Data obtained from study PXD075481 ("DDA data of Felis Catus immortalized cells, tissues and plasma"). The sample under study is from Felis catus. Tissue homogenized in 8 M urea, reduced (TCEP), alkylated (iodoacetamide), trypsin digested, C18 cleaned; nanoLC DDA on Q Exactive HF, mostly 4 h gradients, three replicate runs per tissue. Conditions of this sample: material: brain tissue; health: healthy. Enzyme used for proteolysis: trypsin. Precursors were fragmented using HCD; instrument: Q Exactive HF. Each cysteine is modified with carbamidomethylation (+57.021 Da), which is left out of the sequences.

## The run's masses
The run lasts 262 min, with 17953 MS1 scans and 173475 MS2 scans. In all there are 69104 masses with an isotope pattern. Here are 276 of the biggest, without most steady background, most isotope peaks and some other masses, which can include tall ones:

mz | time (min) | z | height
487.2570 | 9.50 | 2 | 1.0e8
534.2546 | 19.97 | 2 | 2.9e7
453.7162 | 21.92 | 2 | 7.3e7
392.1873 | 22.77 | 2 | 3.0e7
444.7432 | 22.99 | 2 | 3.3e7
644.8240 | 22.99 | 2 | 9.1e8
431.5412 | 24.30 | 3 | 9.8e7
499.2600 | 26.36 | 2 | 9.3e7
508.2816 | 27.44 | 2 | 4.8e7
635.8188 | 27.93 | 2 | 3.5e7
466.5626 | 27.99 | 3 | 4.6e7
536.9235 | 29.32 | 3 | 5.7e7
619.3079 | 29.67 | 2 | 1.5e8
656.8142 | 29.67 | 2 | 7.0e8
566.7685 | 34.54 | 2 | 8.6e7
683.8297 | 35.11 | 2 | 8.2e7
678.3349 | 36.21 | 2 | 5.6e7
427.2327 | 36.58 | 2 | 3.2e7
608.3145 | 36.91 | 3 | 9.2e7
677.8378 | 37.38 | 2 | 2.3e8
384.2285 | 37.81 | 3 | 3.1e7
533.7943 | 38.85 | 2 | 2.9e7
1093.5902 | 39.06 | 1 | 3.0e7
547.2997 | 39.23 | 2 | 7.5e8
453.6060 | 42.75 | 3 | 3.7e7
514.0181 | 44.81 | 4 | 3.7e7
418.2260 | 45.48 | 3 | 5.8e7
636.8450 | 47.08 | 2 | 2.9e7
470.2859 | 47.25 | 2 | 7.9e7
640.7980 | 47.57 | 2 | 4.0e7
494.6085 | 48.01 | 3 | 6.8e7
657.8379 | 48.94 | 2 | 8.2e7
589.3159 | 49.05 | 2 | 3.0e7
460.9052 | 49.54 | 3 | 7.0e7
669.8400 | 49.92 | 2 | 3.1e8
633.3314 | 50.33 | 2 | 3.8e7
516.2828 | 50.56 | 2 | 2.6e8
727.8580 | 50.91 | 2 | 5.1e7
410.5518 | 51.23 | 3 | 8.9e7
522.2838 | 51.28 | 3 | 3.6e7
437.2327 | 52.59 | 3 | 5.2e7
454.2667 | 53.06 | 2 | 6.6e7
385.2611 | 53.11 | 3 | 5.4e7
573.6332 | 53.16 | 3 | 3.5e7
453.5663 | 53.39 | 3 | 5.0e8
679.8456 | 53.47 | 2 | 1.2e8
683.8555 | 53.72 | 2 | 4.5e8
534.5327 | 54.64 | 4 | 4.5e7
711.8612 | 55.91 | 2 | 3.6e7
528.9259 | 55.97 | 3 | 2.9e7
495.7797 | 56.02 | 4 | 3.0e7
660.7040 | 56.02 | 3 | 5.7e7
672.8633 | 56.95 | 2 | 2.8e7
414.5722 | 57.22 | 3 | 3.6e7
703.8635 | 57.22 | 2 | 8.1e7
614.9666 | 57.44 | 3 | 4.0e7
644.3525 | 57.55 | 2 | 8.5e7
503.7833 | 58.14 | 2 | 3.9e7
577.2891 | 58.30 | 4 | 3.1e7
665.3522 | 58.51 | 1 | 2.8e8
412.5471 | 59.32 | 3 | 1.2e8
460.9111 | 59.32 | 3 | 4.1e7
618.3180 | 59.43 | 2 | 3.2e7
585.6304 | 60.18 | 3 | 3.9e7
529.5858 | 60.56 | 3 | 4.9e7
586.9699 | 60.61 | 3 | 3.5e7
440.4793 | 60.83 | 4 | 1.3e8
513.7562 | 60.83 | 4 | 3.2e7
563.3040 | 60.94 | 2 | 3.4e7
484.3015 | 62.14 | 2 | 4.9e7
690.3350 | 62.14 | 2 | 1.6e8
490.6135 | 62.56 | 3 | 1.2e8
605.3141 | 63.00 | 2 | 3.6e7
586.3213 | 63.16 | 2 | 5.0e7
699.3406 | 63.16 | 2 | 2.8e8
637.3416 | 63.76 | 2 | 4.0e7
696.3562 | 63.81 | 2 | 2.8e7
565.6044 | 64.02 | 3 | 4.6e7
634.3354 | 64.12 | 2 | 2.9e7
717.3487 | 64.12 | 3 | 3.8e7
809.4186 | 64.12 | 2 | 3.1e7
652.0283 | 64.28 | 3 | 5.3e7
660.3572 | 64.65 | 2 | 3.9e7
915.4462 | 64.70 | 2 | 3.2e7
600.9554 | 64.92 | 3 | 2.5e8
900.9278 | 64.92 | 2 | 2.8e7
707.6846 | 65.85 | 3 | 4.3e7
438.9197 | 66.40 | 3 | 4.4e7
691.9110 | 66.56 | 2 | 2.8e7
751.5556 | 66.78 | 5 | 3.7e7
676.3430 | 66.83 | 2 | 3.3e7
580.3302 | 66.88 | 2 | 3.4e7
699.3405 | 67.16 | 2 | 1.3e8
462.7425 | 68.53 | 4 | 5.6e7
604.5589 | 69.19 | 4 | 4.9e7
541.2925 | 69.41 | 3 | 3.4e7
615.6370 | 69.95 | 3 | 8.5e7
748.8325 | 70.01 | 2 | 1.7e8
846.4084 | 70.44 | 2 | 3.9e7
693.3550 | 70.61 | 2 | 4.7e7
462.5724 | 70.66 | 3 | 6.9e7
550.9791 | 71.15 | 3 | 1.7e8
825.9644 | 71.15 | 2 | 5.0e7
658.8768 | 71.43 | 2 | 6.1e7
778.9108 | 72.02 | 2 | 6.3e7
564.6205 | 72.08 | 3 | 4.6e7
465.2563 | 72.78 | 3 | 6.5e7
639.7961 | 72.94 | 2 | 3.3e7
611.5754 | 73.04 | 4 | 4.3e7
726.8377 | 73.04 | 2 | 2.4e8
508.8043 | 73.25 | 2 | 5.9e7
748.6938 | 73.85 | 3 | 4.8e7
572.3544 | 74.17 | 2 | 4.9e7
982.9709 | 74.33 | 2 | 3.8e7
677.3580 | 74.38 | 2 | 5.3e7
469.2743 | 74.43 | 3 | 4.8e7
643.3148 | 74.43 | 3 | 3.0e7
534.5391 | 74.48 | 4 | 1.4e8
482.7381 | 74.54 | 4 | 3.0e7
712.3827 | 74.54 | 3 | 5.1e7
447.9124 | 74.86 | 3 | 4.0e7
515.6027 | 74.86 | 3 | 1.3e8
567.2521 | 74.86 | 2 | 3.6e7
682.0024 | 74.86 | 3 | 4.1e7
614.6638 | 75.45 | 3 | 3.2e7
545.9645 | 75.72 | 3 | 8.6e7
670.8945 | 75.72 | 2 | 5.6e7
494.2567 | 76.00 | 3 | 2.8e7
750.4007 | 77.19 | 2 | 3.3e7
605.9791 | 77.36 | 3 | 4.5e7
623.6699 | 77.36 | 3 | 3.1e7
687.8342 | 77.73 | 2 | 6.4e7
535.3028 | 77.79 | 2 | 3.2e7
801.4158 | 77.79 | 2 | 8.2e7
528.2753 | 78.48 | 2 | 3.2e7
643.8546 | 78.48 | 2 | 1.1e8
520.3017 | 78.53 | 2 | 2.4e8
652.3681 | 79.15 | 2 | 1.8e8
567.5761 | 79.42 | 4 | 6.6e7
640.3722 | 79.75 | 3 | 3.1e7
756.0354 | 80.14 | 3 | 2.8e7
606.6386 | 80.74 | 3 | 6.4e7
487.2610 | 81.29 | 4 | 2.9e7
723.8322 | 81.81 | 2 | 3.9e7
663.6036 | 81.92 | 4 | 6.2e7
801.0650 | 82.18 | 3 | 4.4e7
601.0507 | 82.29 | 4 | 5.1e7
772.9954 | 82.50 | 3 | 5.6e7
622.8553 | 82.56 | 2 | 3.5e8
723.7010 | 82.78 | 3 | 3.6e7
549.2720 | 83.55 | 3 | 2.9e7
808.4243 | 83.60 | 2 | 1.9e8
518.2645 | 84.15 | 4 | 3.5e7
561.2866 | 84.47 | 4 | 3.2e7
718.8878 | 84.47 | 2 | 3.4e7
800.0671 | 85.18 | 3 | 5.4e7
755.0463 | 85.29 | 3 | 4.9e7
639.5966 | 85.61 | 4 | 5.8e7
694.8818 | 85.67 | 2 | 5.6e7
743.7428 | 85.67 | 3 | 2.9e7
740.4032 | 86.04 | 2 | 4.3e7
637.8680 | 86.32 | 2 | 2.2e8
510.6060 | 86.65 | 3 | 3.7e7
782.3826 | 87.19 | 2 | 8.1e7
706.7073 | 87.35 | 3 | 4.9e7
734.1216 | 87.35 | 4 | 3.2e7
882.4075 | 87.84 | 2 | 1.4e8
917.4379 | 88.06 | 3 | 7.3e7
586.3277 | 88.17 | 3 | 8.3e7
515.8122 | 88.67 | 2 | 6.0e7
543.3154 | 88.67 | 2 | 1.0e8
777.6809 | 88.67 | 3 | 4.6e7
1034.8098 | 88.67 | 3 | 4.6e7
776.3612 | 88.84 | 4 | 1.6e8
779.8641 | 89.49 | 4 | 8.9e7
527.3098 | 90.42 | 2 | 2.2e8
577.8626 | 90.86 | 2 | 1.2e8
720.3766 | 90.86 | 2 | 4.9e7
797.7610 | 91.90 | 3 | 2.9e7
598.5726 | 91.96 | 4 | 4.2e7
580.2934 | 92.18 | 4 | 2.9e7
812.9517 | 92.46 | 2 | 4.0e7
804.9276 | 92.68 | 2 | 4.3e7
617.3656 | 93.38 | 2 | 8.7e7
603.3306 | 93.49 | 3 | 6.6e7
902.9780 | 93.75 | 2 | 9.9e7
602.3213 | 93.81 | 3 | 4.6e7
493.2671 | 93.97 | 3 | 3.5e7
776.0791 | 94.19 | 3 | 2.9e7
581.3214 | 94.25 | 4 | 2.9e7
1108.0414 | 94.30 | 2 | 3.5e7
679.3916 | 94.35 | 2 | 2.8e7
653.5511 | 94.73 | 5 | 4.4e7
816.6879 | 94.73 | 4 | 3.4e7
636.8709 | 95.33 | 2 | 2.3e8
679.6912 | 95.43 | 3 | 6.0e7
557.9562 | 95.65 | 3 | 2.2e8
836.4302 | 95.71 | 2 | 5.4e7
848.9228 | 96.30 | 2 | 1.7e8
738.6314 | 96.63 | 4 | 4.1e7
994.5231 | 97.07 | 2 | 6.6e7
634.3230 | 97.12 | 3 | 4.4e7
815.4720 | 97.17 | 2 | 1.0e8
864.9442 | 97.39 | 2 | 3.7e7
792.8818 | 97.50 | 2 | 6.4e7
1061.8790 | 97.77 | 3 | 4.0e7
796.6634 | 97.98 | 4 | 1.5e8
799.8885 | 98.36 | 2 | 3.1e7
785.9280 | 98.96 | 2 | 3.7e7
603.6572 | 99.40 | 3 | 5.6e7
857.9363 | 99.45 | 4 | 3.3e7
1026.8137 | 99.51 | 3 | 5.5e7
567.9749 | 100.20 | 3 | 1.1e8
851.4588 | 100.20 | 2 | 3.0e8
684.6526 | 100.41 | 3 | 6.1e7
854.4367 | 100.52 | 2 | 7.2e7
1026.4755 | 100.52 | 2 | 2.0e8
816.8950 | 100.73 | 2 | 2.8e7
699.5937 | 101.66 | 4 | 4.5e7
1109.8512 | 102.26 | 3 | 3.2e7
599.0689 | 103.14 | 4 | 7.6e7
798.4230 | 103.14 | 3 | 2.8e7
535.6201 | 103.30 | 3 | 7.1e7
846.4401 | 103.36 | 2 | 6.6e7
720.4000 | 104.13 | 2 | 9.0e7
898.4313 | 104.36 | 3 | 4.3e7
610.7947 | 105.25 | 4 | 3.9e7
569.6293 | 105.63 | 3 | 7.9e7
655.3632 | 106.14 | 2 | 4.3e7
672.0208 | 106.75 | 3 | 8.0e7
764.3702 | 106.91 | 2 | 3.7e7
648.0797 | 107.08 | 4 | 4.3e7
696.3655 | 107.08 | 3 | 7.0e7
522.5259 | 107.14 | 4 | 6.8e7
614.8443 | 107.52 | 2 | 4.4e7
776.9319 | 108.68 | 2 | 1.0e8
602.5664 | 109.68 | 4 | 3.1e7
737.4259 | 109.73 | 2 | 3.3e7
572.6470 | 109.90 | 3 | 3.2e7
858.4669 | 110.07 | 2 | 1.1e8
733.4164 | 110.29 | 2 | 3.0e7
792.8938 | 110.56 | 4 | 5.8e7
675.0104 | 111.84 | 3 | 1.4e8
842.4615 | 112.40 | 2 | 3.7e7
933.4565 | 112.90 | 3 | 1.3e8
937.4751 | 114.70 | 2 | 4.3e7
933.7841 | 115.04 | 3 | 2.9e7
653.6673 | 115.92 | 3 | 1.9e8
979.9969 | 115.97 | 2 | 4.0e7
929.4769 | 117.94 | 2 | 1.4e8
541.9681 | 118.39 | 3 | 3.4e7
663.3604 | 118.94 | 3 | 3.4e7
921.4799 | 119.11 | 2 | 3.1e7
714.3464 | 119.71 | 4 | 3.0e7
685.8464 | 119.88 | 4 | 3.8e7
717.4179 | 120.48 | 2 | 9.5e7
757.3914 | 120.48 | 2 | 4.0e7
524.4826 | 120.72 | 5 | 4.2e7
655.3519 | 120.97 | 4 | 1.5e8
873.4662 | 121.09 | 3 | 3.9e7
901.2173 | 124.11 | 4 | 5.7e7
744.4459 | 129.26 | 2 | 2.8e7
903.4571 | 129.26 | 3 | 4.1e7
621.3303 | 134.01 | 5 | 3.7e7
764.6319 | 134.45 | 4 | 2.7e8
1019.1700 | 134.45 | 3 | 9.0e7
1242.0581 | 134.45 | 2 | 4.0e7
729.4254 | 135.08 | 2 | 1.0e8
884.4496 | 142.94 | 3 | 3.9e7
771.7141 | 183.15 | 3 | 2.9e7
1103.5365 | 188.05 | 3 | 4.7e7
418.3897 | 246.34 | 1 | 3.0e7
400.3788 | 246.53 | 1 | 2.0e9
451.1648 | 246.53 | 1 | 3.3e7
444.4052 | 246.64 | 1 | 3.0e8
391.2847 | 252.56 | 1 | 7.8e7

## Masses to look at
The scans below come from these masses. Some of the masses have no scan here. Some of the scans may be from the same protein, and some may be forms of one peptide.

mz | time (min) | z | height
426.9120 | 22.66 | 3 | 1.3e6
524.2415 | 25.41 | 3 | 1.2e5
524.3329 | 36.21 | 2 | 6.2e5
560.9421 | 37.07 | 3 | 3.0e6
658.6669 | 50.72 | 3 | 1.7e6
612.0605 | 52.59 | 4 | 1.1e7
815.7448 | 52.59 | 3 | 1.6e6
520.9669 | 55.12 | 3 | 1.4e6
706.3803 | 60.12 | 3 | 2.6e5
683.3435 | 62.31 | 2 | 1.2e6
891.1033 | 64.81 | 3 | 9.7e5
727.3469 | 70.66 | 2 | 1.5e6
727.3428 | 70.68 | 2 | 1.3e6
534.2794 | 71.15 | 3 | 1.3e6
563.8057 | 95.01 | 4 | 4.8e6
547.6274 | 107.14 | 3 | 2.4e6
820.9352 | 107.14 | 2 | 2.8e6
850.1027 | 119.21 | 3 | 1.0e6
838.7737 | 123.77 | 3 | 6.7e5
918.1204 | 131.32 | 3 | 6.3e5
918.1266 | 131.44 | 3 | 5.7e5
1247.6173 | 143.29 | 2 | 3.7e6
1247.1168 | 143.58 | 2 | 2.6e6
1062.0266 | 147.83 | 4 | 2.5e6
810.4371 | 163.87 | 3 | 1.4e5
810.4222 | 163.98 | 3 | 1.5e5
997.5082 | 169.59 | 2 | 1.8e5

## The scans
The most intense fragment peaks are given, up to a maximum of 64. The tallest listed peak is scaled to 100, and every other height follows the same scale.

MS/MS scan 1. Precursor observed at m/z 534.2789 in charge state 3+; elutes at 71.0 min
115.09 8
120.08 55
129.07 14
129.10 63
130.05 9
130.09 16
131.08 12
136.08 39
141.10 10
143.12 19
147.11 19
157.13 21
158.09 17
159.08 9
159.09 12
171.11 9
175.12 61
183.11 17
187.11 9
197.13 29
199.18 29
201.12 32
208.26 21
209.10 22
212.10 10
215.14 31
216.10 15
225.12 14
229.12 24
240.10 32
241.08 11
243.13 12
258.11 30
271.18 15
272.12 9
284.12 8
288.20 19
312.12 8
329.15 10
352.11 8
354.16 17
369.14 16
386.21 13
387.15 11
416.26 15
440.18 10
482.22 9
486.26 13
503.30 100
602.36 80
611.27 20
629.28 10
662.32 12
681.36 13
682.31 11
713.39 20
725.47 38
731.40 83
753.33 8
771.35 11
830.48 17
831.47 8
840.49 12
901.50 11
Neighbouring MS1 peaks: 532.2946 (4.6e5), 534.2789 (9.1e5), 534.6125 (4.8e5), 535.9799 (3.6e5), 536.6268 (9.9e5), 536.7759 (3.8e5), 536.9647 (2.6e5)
Labelled peaks:
  175.12 y1 +R
  288.20 y2 +L
  416.26 y3 +Q
  503.30 y4 +S
  602.36 y5 +V
  731.40 y6 +E
  830.48 y7 +V
  243.13 b2 +EI
  629.28 b5 +EQE
  771.35 b7 +AA
  158.09 y1-NH3
  271.18 y2-NH3
  486.26 y4-NH3
  713.39 y6-H2O
  225.12 b2-H2O
  354.16 b3-H2O
  482.22 b4-H2O
  611.27 b5-H2O
  682.31 b6-H2O
  753.33 b7-H2O
  215.14 a2
  143.12 int. AV-CO
  171.11 int. AV
  187.11 int. VS
  201.12 int. VE-CO
  216.10 int. SQ
  229.12 int. VE
  240.10 int. EQ-H2O
  258.11 int. EQ
  272.12 int. EAA
  329.15 int. QEA
  369.14 int. EQE-H2O
  387.15 int. EQE
Candidate sequences: {"EIEQEAAVEVSQLR": "99%"}
From: Cytochrome b-c1 complex subunit Rieske, mitochondrial (UQCRFS1, A0ABI7W692)

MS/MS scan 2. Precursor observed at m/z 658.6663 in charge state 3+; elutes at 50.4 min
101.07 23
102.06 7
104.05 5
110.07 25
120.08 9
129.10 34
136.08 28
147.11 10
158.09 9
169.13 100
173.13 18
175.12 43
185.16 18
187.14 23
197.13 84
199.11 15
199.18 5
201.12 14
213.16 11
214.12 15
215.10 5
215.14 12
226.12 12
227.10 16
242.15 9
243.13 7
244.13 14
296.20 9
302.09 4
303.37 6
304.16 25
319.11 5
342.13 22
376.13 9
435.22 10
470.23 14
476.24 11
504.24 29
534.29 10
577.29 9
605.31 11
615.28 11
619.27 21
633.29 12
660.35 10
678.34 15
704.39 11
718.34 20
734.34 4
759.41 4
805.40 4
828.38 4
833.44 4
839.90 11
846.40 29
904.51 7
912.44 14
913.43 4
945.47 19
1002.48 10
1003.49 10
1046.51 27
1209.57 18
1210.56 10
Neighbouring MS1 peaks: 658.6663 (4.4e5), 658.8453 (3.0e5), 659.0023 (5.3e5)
Labelled peaks:
  175.12 y1 +R
  304.16 y2 +E
  504.24 y4 +AE
  619.27 y5 +D
  718.34 y6 +V
  846.40 y7 +Q
  945.47 y8 +V
  1046.51 y9 +T
  1209.57 y10 +Y
  839.90 y14^2
  197.13 b2 +VP
  296.20 b3 +V
  158.09 y1-NH3
  828.38 y7-H2O
  169.13 a2
  173.13 int. TV-CO
  199.11 int. PE-CO
  201.12 int. TV
  215.10 int. VD
  227.10 int. PE
  244.13 int. DK
  342.13 int. PED
  470.23 int. PEDK
  633.29 int. PEDKY
  734.34 int. PEDKYT
  101.07 Q immonium
  102.06 E immonium
  136.08 Y immonium
Candidate sequences: {"VPVPEDKYTVQVDAEER": "99%"}
From: ATP synthase subunit d, mitochondrial (ATP5PD, A0ABI8AKQ6)

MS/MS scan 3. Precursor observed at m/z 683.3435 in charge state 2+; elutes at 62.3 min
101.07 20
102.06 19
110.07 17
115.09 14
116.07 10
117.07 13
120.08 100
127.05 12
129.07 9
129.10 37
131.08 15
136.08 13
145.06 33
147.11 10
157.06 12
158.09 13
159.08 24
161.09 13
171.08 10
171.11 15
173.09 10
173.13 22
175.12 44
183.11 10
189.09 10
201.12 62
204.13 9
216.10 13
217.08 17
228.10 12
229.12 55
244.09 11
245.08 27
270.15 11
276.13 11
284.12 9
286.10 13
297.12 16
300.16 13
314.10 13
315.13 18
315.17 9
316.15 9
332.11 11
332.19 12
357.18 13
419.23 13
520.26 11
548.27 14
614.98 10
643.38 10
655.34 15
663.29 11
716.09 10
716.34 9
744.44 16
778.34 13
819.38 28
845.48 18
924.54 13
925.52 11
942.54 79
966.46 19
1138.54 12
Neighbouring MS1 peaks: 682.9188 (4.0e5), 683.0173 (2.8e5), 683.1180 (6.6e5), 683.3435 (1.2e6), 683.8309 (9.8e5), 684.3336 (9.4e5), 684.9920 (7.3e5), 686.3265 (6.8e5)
Labelled peaks:
  147.11 y1 +K
  204.13 y2 +G
  332.19 y3 +Q
  189.09 b2 +TS
  129.10 y1-H2O
  315.17 y3-NH3
  171.08 b2-H2O
  286.10 b3-H2O
  161.09 a2
  101.07 Q immonium
  120.08 F immonium
Candidate sequences: {"TSDFNLDQLQGK": "90%"}
From: Serotransferrin (TF, A0ABI7XZV6)

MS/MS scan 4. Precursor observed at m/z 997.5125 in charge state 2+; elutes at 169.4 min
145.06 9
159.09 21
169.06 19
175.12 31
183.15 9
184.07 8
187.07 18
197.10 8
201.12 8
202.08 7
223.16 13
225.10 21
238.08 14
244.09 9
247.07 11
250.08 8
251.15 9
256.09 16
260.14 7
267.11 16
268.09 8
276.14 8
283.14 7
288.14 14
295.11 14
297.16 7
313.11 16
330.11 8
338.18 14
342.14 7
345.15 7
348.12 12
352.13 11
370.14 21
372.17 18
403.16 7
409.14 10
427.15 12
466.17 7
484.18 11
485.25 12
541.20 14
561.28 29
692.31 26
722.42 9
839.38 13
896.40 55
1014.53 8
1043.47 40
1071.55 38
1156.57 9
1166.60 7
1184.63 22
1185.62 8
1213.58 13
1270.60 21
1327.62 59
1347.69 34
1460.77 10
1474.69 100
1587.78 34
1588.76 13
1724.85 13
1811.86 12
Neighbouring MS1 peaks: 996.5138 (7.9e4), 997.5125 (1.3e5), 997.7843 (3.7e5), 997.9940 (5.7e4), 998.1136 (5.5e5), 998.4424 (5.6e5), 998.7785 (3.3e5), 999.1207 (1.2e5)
Labelled peaks:
  175.12 y1 +R
  722.42 y6
  1014.53 y8 +YE
  1071.55 y9 +G
  1184.63 y10 +L
  1347.69 y11 +Y
  1460.77 y12 +L
  247.07 b2 +MD
  348.12 b3 +T
  330.11 b3-H2O
  159.09 W immonium
Candidate sequences: {"MDTWLYLGYEYVTALR": "90%"}
From: Serotransferrin (TF, A0ABI7XZV6)
Apparently also in the isolation window: EGSGGGGGMDDIFSHIFGGGLFGFMGNQSR, 3+, precursor 997.79. Ions: b2 187.07, y5 561.28, y6 692.31, y7 839.38, y8 896.40, y9 1043.47, y11 1213.58, y12 1270.60, y13 1327.62, y14 1474.69, y15 1587.78, y17 1811.86

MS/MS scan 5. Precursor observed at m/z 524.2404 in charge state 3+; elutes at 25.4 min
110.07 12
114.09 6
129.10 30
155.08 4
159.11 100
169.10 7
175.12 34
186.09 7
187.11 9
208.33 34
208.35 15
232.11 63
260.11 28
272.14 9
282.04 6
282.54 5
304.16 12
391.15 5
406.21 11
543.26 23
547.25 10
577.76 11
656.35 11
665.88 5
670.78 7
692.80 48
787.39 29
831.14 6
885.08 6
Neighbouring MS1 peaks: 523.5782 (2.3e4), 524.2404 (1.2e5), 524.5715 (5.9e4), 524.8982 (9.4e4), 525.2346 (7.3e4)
Labelled peaks: -
Candidate sequences: no peptide assigned

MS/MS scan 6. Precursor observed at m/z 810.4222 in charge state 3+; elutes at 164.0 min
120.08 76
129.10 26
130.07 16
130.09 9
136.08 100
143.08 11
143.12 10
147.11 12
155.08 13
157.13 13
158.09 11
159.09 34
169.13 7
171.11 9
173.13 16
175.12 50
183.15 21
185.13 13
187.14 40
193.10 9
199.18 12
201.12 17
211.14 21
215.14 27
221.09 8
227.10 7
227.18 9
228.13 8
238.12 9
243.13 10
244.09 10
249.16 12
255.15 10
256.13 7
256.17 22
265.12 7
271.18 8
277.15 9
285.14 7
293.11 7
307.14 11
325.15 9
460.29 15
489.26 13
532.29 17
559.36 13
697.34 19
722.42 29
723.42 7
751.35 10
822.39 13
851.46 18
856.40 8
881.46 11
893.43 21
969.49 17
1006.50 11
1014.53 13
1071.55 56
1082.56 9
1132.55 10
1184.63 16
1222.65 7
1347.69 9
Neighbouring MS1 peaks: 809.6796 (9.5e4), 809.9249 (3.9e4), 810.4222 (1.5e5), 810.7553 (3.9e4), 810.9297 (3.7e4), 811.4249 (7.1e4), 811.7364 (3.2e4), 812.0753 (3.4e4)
Against scan 4, the neutral mass is about 435.23 Da heavier. Shared peaks include that scan's y1, y6, y8, y9, y10 and y11.
Labelled peaks:
  175.12 y1 +R
  460.29 y4 +TAL
  559.36 y5 +V
  722.42 y6 +Y
  851.46 y7 +E
  1014.53 y8 +Y
  1071.55 y9 +G
  1184.63 y10 +L
  1347.69 y11 +Y
  211.14 b2 +IP
  969.49 b8
  1082.56 b9 +L
  158.09 y1-NH3
  271.18 y2-NH3
  183.15 a2
  143.12 int. LG-CO
  157.13 int. AL-CO
  171.11 int. LG
  173.13 int. VT-CO
  185.13 int. AL
  193.10 int. GY-CO
  201.12 int. VT
  221.09 int. GY
  249.16 int. LY-CO
  265.12 int. YE-CO
  277.15 int. LY
  293.11 int. YE
  136.08 Y immonium
  159.09 W immonium
Candidate sequences: {"IPPKMDTWLYLGYEYVTALR": "99%"}
From: Serotransferrin (TF, A0ABI7XZV6)

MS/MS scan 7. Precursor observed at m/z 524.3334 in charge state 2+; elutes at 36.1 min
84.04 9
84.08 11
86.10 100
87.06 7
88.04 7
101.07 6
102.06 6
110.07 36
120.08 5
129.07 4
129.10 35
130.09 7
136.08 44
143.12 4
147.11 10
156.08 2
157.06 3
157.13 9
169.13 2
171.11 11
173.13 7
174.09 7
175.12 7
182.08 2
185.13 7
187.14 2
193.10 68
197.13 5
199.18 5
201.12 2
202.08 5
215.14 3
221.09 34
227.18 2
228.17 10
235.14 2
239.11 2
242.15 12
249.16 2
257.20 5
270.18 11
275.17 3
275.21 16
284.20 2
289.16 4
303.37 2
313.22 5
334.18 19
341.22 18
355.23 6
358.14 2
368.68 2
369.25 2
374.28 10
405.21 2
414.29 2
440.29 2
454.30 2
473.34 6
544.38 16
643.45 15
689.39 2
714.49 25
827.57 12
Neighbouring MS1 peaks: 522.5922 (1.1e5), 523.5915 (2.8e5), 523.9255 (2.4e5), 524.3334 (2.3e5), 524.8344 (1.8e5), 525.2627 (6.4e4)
Labelled peaks:
  147.11 y1 +K
  275.21 y2 +K
  374.28 y3 +V
  473.34 y4 +V
  544.38 y5 +A
  643.45 y6 +V
  714.49 y7 +A
  827.57 y8 +L
  414.29 y8^2
  221.09 b2 +GY
  334.18 b3 +L
  405.21 b4 +A
  129.10 y1-H2O
  130.09 y1-NH3
  257.20 y2-H2O
  193.10 a2
  143.12 int. AV-CO
  157.13 int. LA-CO
  171.11 int. AV
  185.13 int. LA
  228.17 int. VK
  242.15 int. AVA
  270.18 int. VAV
  284.20 int. LAV
  341.22 int. AVAV
  355.23 int. LAVA
  369.25 int. VAVV
  84.08 K-NH3 immonium
  86.10 L/I immonium
  136.08 Y immonium
Candidate sequences: {"GYLAVAVVKK": "99%"}
From: Serotransferrin (TF, A0ABI7XZV6)

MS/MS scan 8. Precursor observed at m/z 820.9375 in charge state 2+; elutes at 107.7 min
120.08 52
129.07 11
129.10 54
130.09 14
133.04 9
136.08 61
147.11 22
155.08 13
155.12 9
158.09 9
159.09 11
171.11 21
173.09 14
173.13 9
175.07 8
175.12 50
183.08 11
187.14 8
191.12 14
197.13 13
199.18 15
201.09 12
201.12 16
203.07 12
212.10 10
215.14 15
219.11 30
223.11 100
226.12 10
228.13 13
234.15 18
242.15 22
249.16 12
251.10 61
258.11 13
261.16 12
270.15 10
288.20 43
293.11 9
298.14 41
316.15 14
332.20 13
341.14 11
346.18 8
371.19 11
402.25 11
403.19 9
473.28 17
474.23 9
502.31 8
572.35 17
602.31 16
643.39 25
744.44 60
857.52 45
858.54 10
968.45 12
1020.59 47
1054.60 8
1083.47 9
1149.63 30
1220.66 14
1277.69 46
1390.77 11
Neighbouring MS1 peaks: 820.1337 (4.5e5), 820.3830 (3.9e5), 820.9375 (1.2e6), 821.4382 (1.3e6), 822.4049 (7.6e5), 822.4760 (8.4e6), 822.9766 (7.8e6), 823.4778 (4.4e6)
Labelled peaks:
  175.12 y1 +R
  288.20 y2 +L
  402.25 y3 +N
  473.28 y4 +A
  572.35 y5 +V
  643.39 y6 +A
  744.44 y7 +T
  857.52 y8 +I
  1020.59 y9 +Y
  1149.63 y10 +E
  1220.66 y11 +A
  1277.69 y12 +G
  1390.77 y13 +L
  251.10 b2 +SY
  158.09 y1-NH3
  346.18 b3-H2O
  403.19 b4-H2O
  223.11 a2
  129.07 int. GA
  155.08 int. TA-H2O
  171.11 int. LG
  173.09 int. TA
  183.08 int. AE-H2O
  187.14 int. IT-CO
  197.13 int. IT-H2O
  201.09 int. AE
  215.14 int. IT
  228.13 int. NL
  242.15 int. LGA
  258.11 int. GAE
  293.11 int. EY
  371.19 int. LGAE
  136.08 Y immonium
Candidate sequences: {"SYLGAEYITAVANLR": "99%"}
From: Serotransferrin (TF, A0ABI7XZV6)

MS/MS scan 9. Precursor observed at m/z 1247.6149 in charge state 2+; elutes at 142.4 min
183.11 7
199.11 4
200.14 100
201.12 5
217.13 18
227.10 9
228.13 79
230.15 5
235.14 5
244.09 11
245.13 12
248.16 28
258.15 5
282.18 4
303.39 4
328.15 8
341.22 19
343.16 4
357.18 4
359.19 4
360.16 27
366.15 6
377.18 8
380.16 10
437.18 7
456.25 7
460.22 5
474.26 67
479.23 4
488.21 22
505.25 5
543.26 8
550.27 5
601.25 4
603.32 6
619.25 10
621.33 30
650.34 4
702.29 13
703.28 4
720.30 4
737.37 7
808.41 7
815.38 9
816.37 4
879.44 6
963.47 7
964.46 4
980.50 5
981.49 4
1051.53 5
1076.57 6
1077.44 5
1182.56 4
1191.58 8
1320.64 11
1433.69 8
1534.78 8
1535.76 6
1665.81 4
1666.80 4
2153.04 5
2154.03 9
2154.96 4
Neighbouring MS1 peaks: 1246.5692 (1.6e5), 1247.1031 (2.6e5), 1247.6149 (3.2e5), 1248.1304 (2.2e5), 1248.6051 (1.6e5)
Labelled peaks:
  248.16 y2 +TK
  474.26 y4 +PE
  621.33 y5 +F
  963.47 y8 +NEV
  1076.57 y9 +L
  1191.58 y10 +D
  1320.64 y11 +E
  1433.69 y12 +I
  1534.78 y13 +T
  1665.81 y14 +M
  2153.04 y18
  228.13 b2 +NI
  341.22 b3 +I
  230.15 y2-H2O
  359.19 y3-H2O
  456.25 y4-H2O
  603.32 y5-H2O
  200.14 a2
  199.11 int. PE-CO
  217.13 int. PF-CO
  227.10 int. PE
  244.09 int. DQ
  245.13 int. PF
  328.15 int. PET
  343.16 int. DLN
  357.18 int. LNE
  360.16 int. PFD
  488.21 int. PFDQ
  619.25 int. PFDQM
  2154.03 y18 13C
Candidate sequences: {"NIIPFDQMTIEDLNEVFPETK via the M+1 peak": "80%", "NIIPFDQ[Deamidated]MTIEDLNEVFPETK": "5%"}
From: ATP synthase subunit d, mitochondrial (ATP5PD, A0ABI8AKQ6)

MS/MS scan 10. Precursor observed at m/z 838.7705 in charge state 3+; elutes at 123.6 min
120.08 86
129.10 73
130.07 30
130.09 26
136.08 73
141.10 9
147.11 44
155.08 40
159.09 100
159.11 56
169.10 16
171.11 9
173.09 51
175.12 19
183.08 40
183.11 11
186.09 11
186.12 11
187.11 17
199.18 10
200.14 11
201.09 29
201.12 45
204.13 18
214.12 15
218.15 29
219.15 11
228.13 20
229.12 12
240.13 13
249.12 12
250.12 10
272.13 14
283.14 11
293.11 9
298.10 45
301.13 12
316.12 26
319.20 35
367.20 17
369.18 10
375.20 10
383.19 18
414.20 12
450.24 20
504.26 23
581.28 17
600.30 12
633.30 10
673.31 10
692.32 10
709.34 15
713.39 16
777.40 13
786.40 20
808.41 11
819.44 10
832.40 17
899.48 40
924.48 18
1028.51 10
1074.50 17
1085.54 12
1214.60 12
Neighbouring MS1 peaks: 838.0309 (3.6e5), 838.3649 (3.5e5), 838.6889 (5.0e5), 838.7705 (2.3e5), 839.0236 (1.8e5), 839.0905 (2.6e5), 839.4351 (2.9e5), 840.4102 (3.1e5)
Labelled peaks:
  147.11 y1 +K
  204.13 y2 +G
  367.20 y3 +Y
  504.26 y4 +H
  633.30 y5 +E
  832.40 y7 +AQ
  1074.50 y9 +NQ
  187.11 b2 +SV
  673.31 b7
  786.40 b8 +L
  899.48 b9 +I
  1214.60 b11 +WE
  129.10 y1-H2O
  130.09 y1-NH3
  186.12 y2-H2O
  169.10 b2-H2O
  283.14 b4-H2O
  159.11 a2
  214.12 int. VGG
  136.08 Y immonium
  159.09 W immonium
Candidate sequences: {"SVGGKEDLIWELLNQAQEHYGK": "99%"}
From: Serotransferrin (TF, A0ABI7XZV6)

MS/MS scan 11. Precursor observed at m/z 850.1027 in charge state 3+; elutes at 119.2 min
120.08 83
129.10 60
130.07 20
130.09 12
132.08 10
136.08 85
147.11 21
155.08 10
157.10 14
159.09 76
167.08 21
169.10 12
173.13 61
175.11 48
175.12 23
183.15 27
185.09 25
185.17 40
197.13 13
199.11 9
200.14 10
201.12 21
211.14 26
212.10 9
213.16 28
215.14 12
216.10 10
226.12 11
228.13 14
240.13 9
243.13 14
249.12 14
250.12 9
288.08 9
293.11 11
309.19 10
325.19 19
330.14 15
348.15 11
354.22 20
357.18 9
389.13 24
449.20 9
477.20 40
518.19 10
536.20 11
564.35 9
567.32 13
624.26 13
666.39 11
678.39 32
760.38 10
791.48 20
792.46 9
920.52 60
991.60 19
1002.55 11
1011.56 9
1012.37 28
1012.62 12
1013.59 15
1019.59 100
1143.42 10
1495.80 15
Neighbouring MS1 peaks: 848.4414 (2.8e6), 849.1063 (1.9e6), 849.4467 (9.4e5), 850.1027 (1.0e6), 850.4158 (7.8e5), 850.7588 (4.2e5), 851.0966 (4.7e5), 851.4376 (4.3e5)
Labelled peaks:
  175.11 y2 +VG
  354.22 b4
  564.35 b6 +PL
  678.39 b7 +N
  791.48 b8 +L
  920.52 b9 +E
  1019.59 b10 +V
  1495.80 b14
  157.10 y2-H2O
  169.10 b2-NH3
  1002.55 b10-NH3
  226.12 int. GPA
  288.08 int. GDD
  325.19 int. PLN
  330.14 int. PSY-H2O
  348.15 int. PSY
  357.18 int. NLE
  389.13 int. TGDD
  477.20 int. PSYE
  567.32 int. PLNLE
  120.08 F immonium
  136.08 Y immonium
Candidate sequences: {"KGPAPLNLEVPSYEFTGDDMVIVG": "90%"}
From: Cytochrome b-c1 complex subunit Rieske, mitochondrial (UQCRFS1, A0ABI7W692)

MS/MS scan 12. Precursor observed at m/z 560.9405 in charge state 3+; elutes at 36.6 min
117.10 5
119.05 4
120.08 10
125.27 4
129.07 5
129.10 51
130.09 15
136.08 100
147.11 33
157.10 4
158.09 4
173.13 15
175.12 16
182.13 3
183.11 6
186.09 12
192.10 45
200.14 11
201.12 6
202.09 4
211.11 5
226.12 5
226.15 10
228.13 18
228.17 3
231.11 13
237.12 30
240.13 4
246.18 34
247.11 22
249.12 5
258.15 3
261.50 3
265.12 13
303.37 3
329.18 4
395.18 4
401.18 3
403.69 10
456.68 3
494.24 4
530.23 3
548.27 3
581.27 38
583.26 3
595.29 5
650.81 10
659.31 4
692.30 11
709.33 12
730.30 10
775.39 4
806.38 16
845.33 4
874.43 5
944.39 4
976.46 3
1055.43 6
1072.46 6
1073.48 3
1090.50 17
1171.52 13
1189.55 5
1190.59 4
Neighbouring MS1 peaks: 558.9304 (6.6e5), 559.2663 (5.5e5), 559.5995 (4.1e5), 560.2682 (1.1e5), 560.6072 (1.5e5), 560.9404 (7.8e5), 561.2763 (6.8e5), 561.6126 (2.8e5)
Labelled peaks:
  147.11 y1 +K
  246.18 y2 +V
  775.39 y6
  1090.50 y9 +DAE
  1189.55 y10 +V
  595.29 y10^2
  659.31 y11^2 +Q
  265.12 b2 +YT
  129.10 y1-H2O
  130.09 y1-NH3
  228.17 y2-H2O
  1073.48 y9-NH3
  650.81 y11-NH3^2
  247.11 b2-H2O
  709.33 b12-H2O^2
  237.12 a2
  173.13 int. TV-CO
  183.11 int. TV-H2O
  200.14 int. VQ-CO
  201.12 int. TV
  228.13 int. VQ
  329.18 int. TVQ
  401.18 int. RED
  136.08 Y immonium
Candidate sequences: {"YTVQVDAEEREDVK": "99%"}
From: ATP synthase subunit d, mitochondrial (ATP5PD, A0ABI8AKQ6)

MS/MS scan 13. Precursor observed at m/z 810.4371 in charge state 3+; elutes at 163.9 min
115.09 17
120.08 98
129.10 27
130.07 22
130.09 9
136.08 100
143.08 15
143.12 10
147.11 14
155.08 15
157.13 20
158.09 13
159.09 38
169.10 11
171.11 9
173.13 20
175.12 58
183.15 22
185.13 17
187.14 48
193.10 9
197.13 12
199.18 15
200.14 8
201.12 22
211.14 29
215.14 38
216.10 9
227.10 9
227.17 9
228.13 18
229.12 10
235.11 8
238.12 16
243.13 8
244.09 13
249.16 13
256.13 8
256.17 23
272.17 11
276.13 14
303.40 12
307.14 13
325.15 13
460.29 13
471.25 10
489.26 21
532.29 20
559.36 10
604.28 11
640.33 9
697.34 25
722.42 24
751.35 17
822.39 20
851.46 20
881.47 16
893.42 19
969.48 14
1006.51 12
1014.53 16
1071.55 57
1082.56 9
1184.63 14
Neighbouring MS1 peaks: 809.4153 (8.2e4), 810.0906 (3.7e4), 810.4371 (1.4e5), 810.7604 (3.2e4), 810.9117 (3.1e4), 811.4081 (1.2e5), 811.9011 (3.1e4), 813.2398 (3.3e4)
The same precursor as scan 6 and at about the same time. Shared peaks include scan 6's y1, y4, y5, y6, y7, y8, y9 and y10.
Labelled peaks:
  175.12 y1 +R
  460.29 y4 +TAL
  559.36 y5 +V
  722.42 y6 +Y
  851.46 y7 +E
  1014.53 y8 +Y
  1071.55 y9 +G
  1184.63 y10 +L
  211.14 b2 +IP
  969.48 b8
  1082.56 b9 +L
  158.09 y1-NH3
  183.15 a2
  136.08 Y immonium
  159.09 W immonium
Candidate sequences: {"IPPKMDTWLYLGYEYVTALR": "99%"}
From: Serotransferrin (TF, A0ABI7XZV6)

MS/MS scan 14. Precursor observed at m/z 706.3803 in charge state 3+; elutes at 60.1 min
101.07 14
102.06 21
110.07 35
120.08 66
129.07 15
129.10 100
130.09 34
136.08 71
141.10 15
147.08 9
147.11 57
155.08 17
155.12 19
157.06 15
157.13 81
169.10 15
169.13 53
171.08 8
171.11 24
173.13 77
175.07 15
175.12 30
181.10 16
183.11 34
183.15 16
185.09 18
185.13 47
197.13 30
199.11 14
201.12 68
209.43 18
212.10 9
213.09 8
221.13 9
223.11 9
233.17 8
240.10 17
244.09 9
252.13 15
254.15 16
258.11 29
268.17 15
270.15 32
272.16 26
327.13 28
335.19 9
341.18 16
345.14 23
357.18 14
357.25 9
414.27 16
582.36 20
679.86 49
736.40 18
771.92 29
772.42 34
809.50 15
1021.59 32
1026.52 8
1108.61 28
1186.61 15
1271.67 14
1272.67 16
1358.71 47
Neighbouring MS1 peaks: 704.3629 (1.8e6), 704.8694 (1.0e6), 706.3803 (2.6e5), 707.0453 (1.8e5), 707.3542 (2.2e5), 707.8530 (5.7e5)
Labelled peaks:
  147.11 y1 +K
  357.25 y3 +PL
  414.27 y4 +G
  582.36 y6 +PA
  809.50 y8 +RA
  1021.59 y10 +PD
  1108.61 y11 +S
  1271.67 y12 +Y
  1358.71 y13 +S
  679.86 y13^2
  736.40 y14^2 +I
  771.92 y15^2 +A
  201.12 b2 +LS
  129.10 y1-H2O
  130.09 y1-NH3
  183.11 b2-H2O
  270.15 b3-H2O
  357.18 b4-H2O
  173.13 a2
  254.15 int. TVA-H2O
  268.17 int. GPL
  272.16 int. TVA
  136.08 Y immonium
  772.42 y15^2 13C
  1272.67 y12 13C
Candidate sequences: {"LSSSTVAISYSPDRAPAGPLK": "99%"}
From: MAP7 domain containing 2 (XPC, A0ABI7VX16)

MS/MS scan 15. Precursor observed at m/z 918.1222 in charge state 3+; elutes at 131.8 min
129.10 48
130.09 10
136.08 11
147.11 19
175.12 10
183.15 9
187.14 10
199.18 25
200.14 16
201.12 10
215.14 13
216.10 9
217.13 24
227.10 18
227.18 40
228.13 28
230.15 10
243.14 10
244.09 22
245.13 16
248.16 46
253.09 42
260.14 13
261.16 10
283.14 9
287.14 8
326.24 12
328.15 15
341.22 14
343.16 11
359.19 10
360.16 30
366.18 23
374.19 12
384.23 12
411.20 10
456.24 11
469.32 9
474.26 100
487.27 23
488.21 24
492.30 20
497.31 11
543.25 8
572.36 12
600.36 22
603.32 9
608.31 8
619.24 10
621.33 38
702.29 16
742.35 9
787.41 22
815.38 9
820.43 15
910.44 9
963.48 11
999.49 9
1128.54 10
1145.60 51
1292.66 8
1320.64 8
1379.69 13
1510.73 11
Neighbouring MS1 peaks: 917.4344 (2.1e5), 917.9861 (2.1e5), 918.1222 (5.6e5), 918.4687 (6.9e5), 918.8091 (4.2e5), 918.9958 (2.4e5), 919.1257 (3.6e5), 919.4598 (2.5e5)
Labelled peaks:
  147.11 y1 +K
  248.16 y2 +T
  474.26 y4 +PE
  621.33 y5 +F
  963.48 y8 +NEV
  1320.64 y11 +EDL
  260.14 b2 +MK
  374.19 b3 +N
  487.27 b4 +I
  600.36 b5 +I
  129.10 y1-H2O
  130.09 y1-NH3
  230.15 y2-H2O
  359.19 y3-H2O
  456.24 y4-H2O
  603.32 y5-H2O
  572.36 a5
  328.15 int. PET
  341.22 int. NII
  343.16 int. DLN
  360.16 int. PFD
  488.21 int. PFDQ
Candidate sequences: {"MKNIIPFDQMTIEDLNEVFPETK": "90%"}
From: ATP synthase subunit d, mitochondrial (ATP5PD, A0ABI8AKQ6)
Apparently also in the isolation window: AYHEQLSVAEITNACFEPANQMVK, 3+, precursor 917.43. Ions: b6 742.35, y7 787.41, b9 999.49, b10 1128.54

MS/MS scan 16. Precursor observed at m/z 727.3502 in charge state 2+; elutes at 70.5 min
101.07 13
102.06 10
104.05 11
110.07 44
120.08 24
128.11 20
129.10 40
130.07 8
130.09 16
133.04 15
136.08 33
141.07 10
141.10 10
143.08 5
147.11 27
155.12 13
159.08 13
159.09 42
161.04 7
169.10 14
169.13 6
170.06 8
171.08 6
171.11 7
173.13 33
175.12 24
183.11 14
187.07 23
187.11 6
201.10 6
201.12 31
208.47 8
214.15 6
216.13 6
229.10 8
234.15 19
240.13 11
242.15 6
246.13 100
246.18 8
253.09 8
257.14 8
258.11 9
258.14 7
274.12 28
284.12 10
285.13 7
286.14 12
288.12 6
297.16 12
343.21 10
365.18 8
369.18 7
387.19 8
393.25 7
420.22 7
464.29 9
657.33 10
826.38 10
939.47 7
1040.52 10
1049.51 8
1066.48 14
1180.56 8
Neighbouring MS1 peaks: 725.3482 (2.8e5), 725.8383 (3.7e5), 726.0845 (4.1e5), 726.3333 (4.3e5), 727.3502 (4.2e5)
Labelled peaks:
  147.11 y1 +K
  246.18 y2 +V
  393.25 y3 +F
  464.29 y4 +A
  1180.56 y11
  274.12 b2 +CL
  129.10 y1-H2O
  130.09 y1-NH3
  133.04 a1
  246.13 a2
  101.07 Q immonium
  104.05 M immonium
  120.08 F immonium
Candidate sequences: {"CLMDDAGQVAFVK": "99%"}
From: Serotransferrin (TF, A0ABI7XZV6)

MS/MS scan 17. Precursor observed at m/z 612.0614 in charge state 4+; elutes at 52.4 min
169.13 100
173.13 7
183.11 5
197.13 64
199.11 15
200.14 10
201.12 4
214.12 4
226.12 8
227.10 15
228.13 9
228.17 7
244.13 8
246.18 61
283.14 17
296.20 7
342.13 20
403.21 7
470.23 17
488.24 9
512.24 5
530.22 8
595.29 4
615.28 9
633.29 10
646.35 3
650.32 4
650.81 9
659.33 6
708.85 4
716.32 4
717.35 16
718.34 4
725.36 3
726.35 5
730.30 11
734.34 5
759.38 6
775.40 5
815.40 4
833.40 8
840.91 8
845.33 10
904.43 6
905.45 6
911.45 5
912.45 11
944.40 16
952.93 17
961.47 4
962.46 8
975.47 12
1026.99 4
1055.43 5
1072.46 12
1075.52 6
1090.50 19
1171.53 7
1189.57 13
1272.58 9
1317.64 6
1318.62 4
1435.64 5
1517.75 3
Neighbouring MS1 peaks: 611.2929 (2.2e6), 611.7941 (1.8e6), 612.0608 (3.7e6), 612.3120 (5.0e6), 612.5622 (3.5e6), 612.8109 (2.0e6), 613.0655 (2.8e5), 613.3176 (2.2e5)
Relative to scan 2, the neutral mass is about 471.24 Da heavier. Shared peaks include scan 2's b2 and b3. Moved by the same mass: that scan's y1 to 646.35 (y5 here), y2 to 775.40 (y6 here), y4 to 975.47 (y8 here), y5 to 1090.50 (y9 here), y6 to 1189.57 (y10 here).
Labelled peaks:
  246.18 y2 +VK
  646.35 y5 +RED
  775.40 y6 +E
  904.43 y7 +E
  975.47 y8 +A
  488.24 y8^2
  1090.50 y9 +D
  1189.57 y10 +V
  595.29 y10^2
  1317.64 y11 +Q
  659.33 y11^2
  708.85 y12^2 +V
  1517.75 y13 +T
  759.38 y13^2
  840.91 y14^2 +Y
  962.46 y16^2 +DK
  1026.99 y17^2 +E
  1075.52 y18^2 +P
  717.35 y18^3
  197.13 b2 +VP
  296.20 b3 +V
  228.17 y2-H2O
  650.32 y11-H2O^2
  650.81 y11-NH3^2
  911.45 b8-NH3
  169.13 a2
  173.13 int. TV-CO
  183.11 int. TV-H2O
  199.11 int. PE-CO
  200.14 int. VQ-CO
  201.12 int. TV
  227.10 int. PE
  228.13 int. VQ
  244.13 int. DK
  342.13 int. PED
  470.23 int. PEDK
  530.22 int. ERED
  633.29 int. PEDKY
  734.34 int. PEDKYT
Candidate sequences: {"VPVPEDKYTVQVDAEEREDVK": "99%"}
From: ATP synthase subunit d, mitochondrial (ATP5PD, A0ABI8AKQ6)

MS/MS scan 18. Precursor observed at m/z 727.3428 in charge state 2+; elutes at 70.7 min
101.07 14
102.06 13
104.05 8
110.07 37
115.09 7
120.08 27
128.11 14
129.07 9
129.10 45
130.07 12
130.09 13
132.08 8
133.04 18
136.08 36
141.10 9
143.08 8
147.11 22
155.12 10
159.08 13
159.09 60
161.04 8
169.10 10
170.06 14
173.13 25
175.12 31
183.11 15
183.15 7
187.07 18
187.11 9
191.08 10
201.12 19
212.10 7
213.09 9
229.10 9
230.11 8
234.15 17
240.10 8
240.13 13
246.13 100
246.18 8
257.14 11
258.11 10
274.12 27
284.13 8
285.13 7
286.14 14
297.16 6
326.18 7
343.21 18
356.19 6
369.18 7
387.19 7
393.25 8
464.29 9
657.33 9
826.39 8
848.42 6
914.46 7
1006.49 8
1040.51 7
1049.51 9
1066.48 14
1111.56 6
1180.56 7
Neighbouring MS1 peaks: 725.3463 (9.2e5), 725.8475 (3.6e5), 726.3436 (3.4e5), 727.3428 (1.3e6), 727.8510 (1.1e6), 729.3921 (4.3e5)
Same precursor as scan 16 and at about the same time. The peaks in common include scan 16's b2, y1, y2, y3, y4 and y11.
Labelled peaks:
  147.11 y1 +K
  246.18 y2 +V
  393.25 y3 +F
  464.29 y4 +A
  1180.56 y11
  274.12 b2 +CL
  129.10 y1-H2O
  130.09 y1-NH3
  133.04 a1
  246.13 a2
  356.19 int. AGQV
  101.07 Q immonium
  104.05 M immonium
  120.08 F immonium
Candidate sequences: {"CLMDDAGQVAFVK": "99%"}
From: Serotransferrin (TF, A0ABI7XZV6)

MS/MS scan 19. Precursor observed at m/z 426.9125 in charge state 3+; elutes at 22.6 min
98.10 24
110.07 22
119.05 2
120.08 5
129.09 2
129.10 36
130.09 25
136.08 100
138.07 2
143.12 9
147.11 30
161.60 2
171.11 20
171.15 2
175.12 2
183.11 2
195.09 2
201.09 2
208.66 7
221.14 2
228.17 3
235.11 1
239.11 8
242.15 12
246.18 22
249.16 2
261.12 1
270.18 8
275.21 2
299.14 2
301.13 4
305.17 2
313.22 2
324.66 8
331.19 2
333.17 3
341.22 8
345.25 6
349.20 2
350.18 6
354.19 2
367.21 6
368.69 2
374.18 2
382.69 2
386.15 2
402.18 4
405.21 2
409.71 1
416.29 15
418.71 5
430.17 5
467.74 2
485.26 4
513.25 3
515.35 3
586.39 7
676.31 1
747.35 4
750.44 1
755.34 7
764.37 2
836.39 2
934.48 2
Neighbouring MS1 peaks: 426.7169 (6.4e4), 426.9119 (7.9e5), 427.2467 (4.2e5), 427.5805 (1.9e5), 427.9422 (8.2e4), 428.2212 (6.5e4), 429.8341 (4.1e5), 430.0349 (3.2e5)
Labelled peaks:
  147.11 y1 +K
  246.18 y2 +V
  345.25 y3 +V
  416.29 y4 +A
  515.35 y5 +V
  586.39 y6 +A
  367.21 b3 +KTH
  764.37 b6 +YYA
  382.69 b6^2
  934.48 b8 +VA
  467.74 b8^2
  129.10 y1-H2O
  130.09 y1-NH3
  228.17 y2-H2O
  349.20 b3-H2O
  350.18 b3-NH3
  513.25 b4-NH3
  676.31 b5-NH3
  747.35 b6-NH3
  143.12 int. AV-CO
  171.11 int. AV
  235.11 int. YA
  239.11 int. TH
  242.15 int. AVA
  270.18 int. VAV
  301.13 int. HY
  341.22 int. AVAV
  402.18 int. THY
  405.21 int. YAVA
  110.07 H immonium
  136.08 Y immonium
Candidate sequences: {"KTHYYAVAVVK": "99%"}
From: Serotransferrin (TF, A0ABI7XZV6)

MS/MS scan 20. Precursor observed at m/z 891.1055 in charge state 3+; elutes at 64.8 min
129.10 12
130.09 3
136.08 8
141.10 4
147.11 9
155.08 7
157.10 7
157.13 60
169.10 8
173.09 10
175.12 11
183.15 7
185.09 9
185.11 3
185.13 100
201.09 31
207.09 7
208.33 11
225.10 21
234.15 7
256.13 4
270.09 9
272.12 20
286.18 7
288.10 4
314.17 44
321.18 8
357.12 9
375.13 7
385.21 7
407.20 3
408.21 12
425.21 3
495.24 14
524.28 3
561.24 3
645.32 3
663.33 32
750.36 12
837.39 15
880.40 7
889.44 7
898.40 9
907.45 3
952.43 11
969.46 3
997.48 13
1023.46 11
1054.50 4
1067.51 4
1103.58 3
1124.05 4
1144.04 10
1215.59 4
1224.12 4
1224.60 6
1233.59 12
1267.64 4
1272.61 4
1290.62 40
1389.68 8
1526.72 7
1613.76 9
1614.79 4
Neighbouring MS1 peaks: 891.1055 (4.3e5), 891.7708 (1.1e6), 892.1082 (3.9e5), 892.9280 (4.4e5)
Labelled peaks:
  175.12 y1 +R
  889.44 y14^2
  1067.51 y17^2 +ENL
  1124.05 y18^2 +L
  1224.12 y20^2 +TV
  1267.64 y21^2 +S
  225.10 b2 +HS
  425.21 b4 +TV
  1215.59 y20-NH3^2
  207.09 b2-H2O
  407.20 b4-H2O
  136.08 Y immonium
Candidate sequences: {"HSTVLENLPNKADRDQYELLCR": "90%"}
From: Serotransferrin (TF, A0ABI7XZV6)

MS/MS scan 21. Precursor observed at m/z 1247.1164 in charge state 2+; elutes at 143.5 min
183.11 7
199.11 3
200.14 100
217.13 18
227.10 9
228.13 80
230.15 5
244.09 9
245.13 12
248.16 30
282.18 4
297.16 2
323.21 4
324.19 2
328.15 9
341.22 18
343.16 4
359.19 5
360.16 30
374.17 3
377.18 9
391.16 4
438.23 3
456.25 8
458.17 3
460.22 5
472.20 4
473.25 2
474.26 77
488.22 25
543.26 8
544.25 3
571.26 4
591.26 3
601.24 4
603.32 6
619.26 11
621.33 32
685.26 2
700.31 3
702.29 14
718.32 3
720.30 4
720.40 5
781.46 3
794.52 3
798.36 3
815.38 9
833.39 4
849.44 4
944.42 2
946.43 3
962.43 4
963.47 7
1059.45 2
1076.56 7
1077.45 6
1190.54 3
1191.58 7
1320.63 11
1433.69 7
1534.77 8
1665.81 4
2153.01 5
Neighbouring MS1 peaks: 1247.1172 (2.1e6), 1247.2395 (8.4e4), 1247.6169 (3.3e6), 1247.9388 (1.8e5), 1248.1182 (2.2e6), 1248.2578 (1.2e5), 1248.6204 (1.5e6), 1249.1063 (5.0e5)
Compared with scan 15, this peptide measures about 259.13 Da lighter. Recurring here: scan 15's y2, y4, y5, y8 and y11.
Labelled peaks:
  248.16 y2 +TK
  474.26 y4 +PE
  621.33 y5 +F
  720.40 y6 +V
  849.44 y7 +E
  963.47 y8 +N
  1076.56 y9 +L
  1191.58 y10 +D
  1320.63 y11 +E
  1534.77 y13 +TI
  1665.81 y14 +M
  2153.01 y18
  228.13 b2 +NI
  341.22 b3 +I
  230.15 y2-H2O
  359.19 y3-H2O
  456.25 y4-H2O
  603.32 y5-H2O
  323.21 b3-H2O
  324.19 b3-NH3
  200.14 a2
  199.11 int. PE-CO
  217.13 int. PF-CO
  227.10 int. PE
  244.09 int. DQ
  245.13 int. PF
  328.15 int. PET
  343.16 int. DLN
  360.16 int. PFD
  374.17 int. FPE
  391.16 int. FDQ
  472.20 int. EDLN
  488.22 int. PFDQ
  619.26 int. PFDQM
Candidate sequences: {"NIIPFDQMTIEDLNEVFPETK": "99%"}
From: ATP synthase subunit d, mitochondrial (ATP5PD, A0ABI8AKQ6)

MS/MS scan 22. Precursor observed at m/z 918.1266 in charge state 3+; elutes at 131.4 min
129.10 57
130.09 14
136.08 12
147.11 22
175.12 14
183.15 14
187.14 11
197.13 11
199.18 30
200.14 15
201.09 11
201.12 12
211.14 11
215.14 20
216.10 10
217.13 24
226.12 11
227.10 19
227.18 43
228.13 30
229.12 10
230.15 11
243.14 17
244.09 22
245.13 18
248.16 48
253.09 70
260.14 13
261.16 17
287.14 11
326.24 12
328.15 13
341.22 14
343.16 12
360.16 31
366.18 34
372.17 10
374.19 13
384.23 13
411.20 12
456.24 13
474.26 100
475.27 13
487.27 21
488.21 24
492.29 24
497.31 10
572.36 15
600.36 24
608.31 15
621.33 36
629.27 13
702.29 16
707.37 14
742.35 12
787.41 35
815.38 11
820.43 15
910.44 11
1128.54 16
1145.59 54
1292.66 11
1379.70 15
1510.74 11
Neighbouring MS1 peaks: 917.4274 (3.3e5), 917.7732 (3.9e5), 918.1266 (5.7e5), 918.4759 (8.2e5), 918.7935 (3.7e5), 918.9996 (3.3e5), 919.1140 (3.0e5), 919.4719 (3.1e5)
Same precursor as scan 15 and at about the same time. The peaks in common include scan 15's b2, b3, b4, b5, y1, y2, y4 and y5.
Labelled peaks:
  147.11 y1 +K
  248.16 y2 +T
  474.26 y4 +PE
  621.33 y5 +F
  260.14 b2 +MK
  374.19 b3 +N
  487.27 b4 +I
  600.36 b5 +I
  129.10 y1-H2O
  130.09 y1-NH3
  230.15 y2-H2O
  456.24 y4-H2O
  229.12 y4-NH3^2
  572.36 a5
  328.15 int. PET
  341.22 int. NII
  343.16 int. DLN
  360.16 int. PFD
Candidate sequences: {"MKNIIPFDQMTIEDLNEVFPETK": "90%"}
From: ATP synthase subunit d, mitochondrial (ATP5PD, A0ABI8AKQ6)
Apparently also in the isolation window: IIVMSFPLDNVDIGFR, 2+, precursor 918.48. Ions: y1 175.12, b2 227.18, b3 326.24, y4 492.29, y7 820.43, y10 1145.59, y11 1292.66, y12 1379.70, y13 1510.74

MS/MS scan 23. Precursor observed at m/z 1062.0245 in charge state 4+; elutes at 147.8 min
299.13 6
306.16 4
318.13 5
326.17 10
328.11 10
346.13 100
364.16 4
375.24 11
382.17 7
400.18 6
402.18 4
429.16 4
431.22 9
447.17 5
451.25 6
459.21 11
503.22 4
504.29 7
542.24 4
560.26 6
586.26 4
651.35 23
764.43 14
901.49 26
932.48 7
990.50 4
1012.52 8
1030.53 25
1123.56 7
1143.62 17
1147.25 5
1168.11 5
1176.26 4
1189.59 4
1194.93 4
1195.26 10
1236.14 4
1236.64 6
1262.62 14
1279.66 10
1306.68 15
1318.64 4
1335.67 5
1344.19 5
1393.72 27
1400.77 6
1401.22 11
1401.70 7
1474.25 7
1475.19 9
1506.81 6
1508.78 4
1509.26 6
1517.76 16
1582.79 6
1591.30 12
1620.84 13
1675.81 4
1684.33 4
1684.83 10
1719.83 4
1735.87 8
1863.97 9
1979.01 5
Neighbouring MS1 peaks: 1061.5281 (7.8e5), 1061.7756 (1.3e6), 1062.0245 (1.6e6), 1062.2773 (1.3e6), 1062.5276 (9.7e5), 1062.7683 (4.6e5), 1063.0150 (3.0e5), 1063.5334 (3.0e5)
Labelled peaks:
  375.24 y3 +ISR
  504.29 y4 +E
  651.35 y5 +F
  326.17 y5^2
  764.43 y6 +I
  901.49 y7 +H
  451.25 y7^2
  1030.53 y8 +E
  1143.62 y9 +I
  1306.68 y10 +Y
  1393.72 y11 +S
  1506.81 y12 +L
  1620.84 y13 +N
  1735.87 y14 +D
  1863.97 y15 +K
  932.48 y15^2
  1979.01 y16 +D
  1236.14 y20^2
  1279.66 y21^2 +S
  1344.19 y22^2 +E
  1474.25 y24^2 +FL
  1517.76 y25^2 +S
  1591.30 y26^2 +F
  1684.33 y27^2 +W
  1194.93 y30^3 +GSA
  346.13 b3 +SEE
  459.21 b4 +I
  560.26 b5 +T
  1012.52 y8-H2O
  1335.67 y22-NH3^2
  1508.78 y25-H2O^2
  1509.26 y25-NH3^2
  1582.79 y26-NH3^2
  1675.81 y27-NH3^2
  328.11 b3-H2O
  542.24 b5-H2O
  318.13 a3
  431.22 a4
  1195.26 y30^3 13C
  1236.64 y20^2 13C
  1684.83 y27^2 13C
Candidate sequences: {"SEEITTGSAWFSFLESHNKLDKDNLSYIEHIFEISR via the M+2 peak": "99%"}
From: Astrocytic phosphoprotein PEA-15 (PEA15, A0ABI7WXR1)

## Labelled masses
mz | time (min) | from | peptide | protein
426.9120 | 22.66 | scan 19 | KTHYYAVAVVK | Serotransferrin (A0ABI7XZV6)
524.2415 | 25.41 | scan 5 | unknown | -
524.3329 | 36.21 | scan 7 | GYLAVAVVKK | Serotransferrin (A0ABI7XZV6)
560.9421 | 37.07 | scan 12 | YTVQVDAEEREDVK | ATP5PD
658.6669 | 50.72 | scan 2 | VPVPEDKYTVQVDAEER | ATP5PD
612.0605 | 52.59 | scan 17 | VPVPEDKYTVQVDAEEREDVK | ATP5PD
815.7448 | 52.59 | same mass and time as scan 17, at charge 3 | VPVPEDKYTVQVDAEEREDVK | ATP5PD
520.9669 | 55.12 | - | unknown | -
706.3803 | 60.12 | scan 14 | LSSSTVAISYSPDRAPAGPLK | XPC
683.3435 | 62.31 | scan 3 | TSDFNLDQLQGK | Serotransferrin (A0ABI7XZV6)
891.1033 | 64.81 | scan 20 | HSTVLENLPNKADRDQYELLCR | Serotransferrin (A0ABI7XZV6)
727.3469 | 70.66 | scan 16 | CLMDDAGQVAFVK | Serotransferrin (A0ABI7XZV6)
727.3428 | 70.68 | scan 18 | CLMDDAGQVAFVK | Serotransferrin (A0ABI7XZV6)
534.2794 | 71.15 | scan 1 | EIEQEAAVEVSQLR | UQCRFS1
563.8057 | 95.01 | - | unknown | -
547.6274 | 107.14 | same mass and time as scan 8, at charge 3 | SYLGAEYITAVANLR | Serotransferrin (A0ABI7XZV6)
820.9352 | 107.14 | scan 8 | SYLGAEYITAVANLR | Serotransferrin (A0ABI7XZV6)
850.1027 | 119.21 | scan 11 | KGPAPLNLEVPSYEFTGDDMVIVG | UQCRFS1
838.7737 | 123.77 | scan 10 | SVGGKEDLIWELLNQAQEHYGK | Serotransferrin (A0ABI7XZV6)
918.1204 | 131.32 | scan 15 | MKNIIPFDQMTIEDLNEVFPETK | ATP5PD
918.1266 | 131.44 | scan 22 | MKNIIPFDQMTIEDLNEVFPETK | ATP5PD
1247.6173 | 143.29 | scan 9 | NIIPFDQMTIEDLNEVFPETK via the M+1 peak (uncertain) | ATP5PD
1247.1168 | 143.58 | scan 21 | NIIPFDQMTIEDLNEVFPETK | ATP5PD
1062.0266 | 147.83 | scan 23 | SEEITTGSAWFSFLESHNKLDKDNLSYIEHIFEISR via the M+2 peak | PEA15
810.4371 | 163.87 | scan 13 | IPPKMDTWLYLGYEYVTALR | Serotransferrin (A0ABI7XZV6)
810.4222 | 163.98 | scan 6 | IPPKMDTWLYLGYEYVTALR | Serotransferrin (A0ABI7XZV6)
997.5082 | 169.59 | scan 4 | MDTWLYLGYEYVTALR | Serotransferrin (A0ABI7XZV6)

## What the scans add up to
- Scans 1 and 11: 2 peptides of Cytochrome b-c1 complex subunit Rieske, mitochondrial (UQCRFS1, A0ABI7W692). These scans cover residues 183-196 and 251-274 of its 274 residues.
- Scans 2, 9, 12, 15, 17, 21 and 22: 5 peptides of ATP synthase subunit d, mitochondrial (ATP5PD, A0ABI8AKQ6). These scans cover residues 79-99 and 170-192 of its 209 residues.
- Scans 3, 4, 6, 7, 8, 10, 13, 16, 18, 19 and 20: 9 peptides of Serotransferrin (TF, A0ABI7XZV6). These scans cover residues 111-121, 123-134, 218-252, 279-300, 329-348, 450-459 and 678-692 of its 708 residues.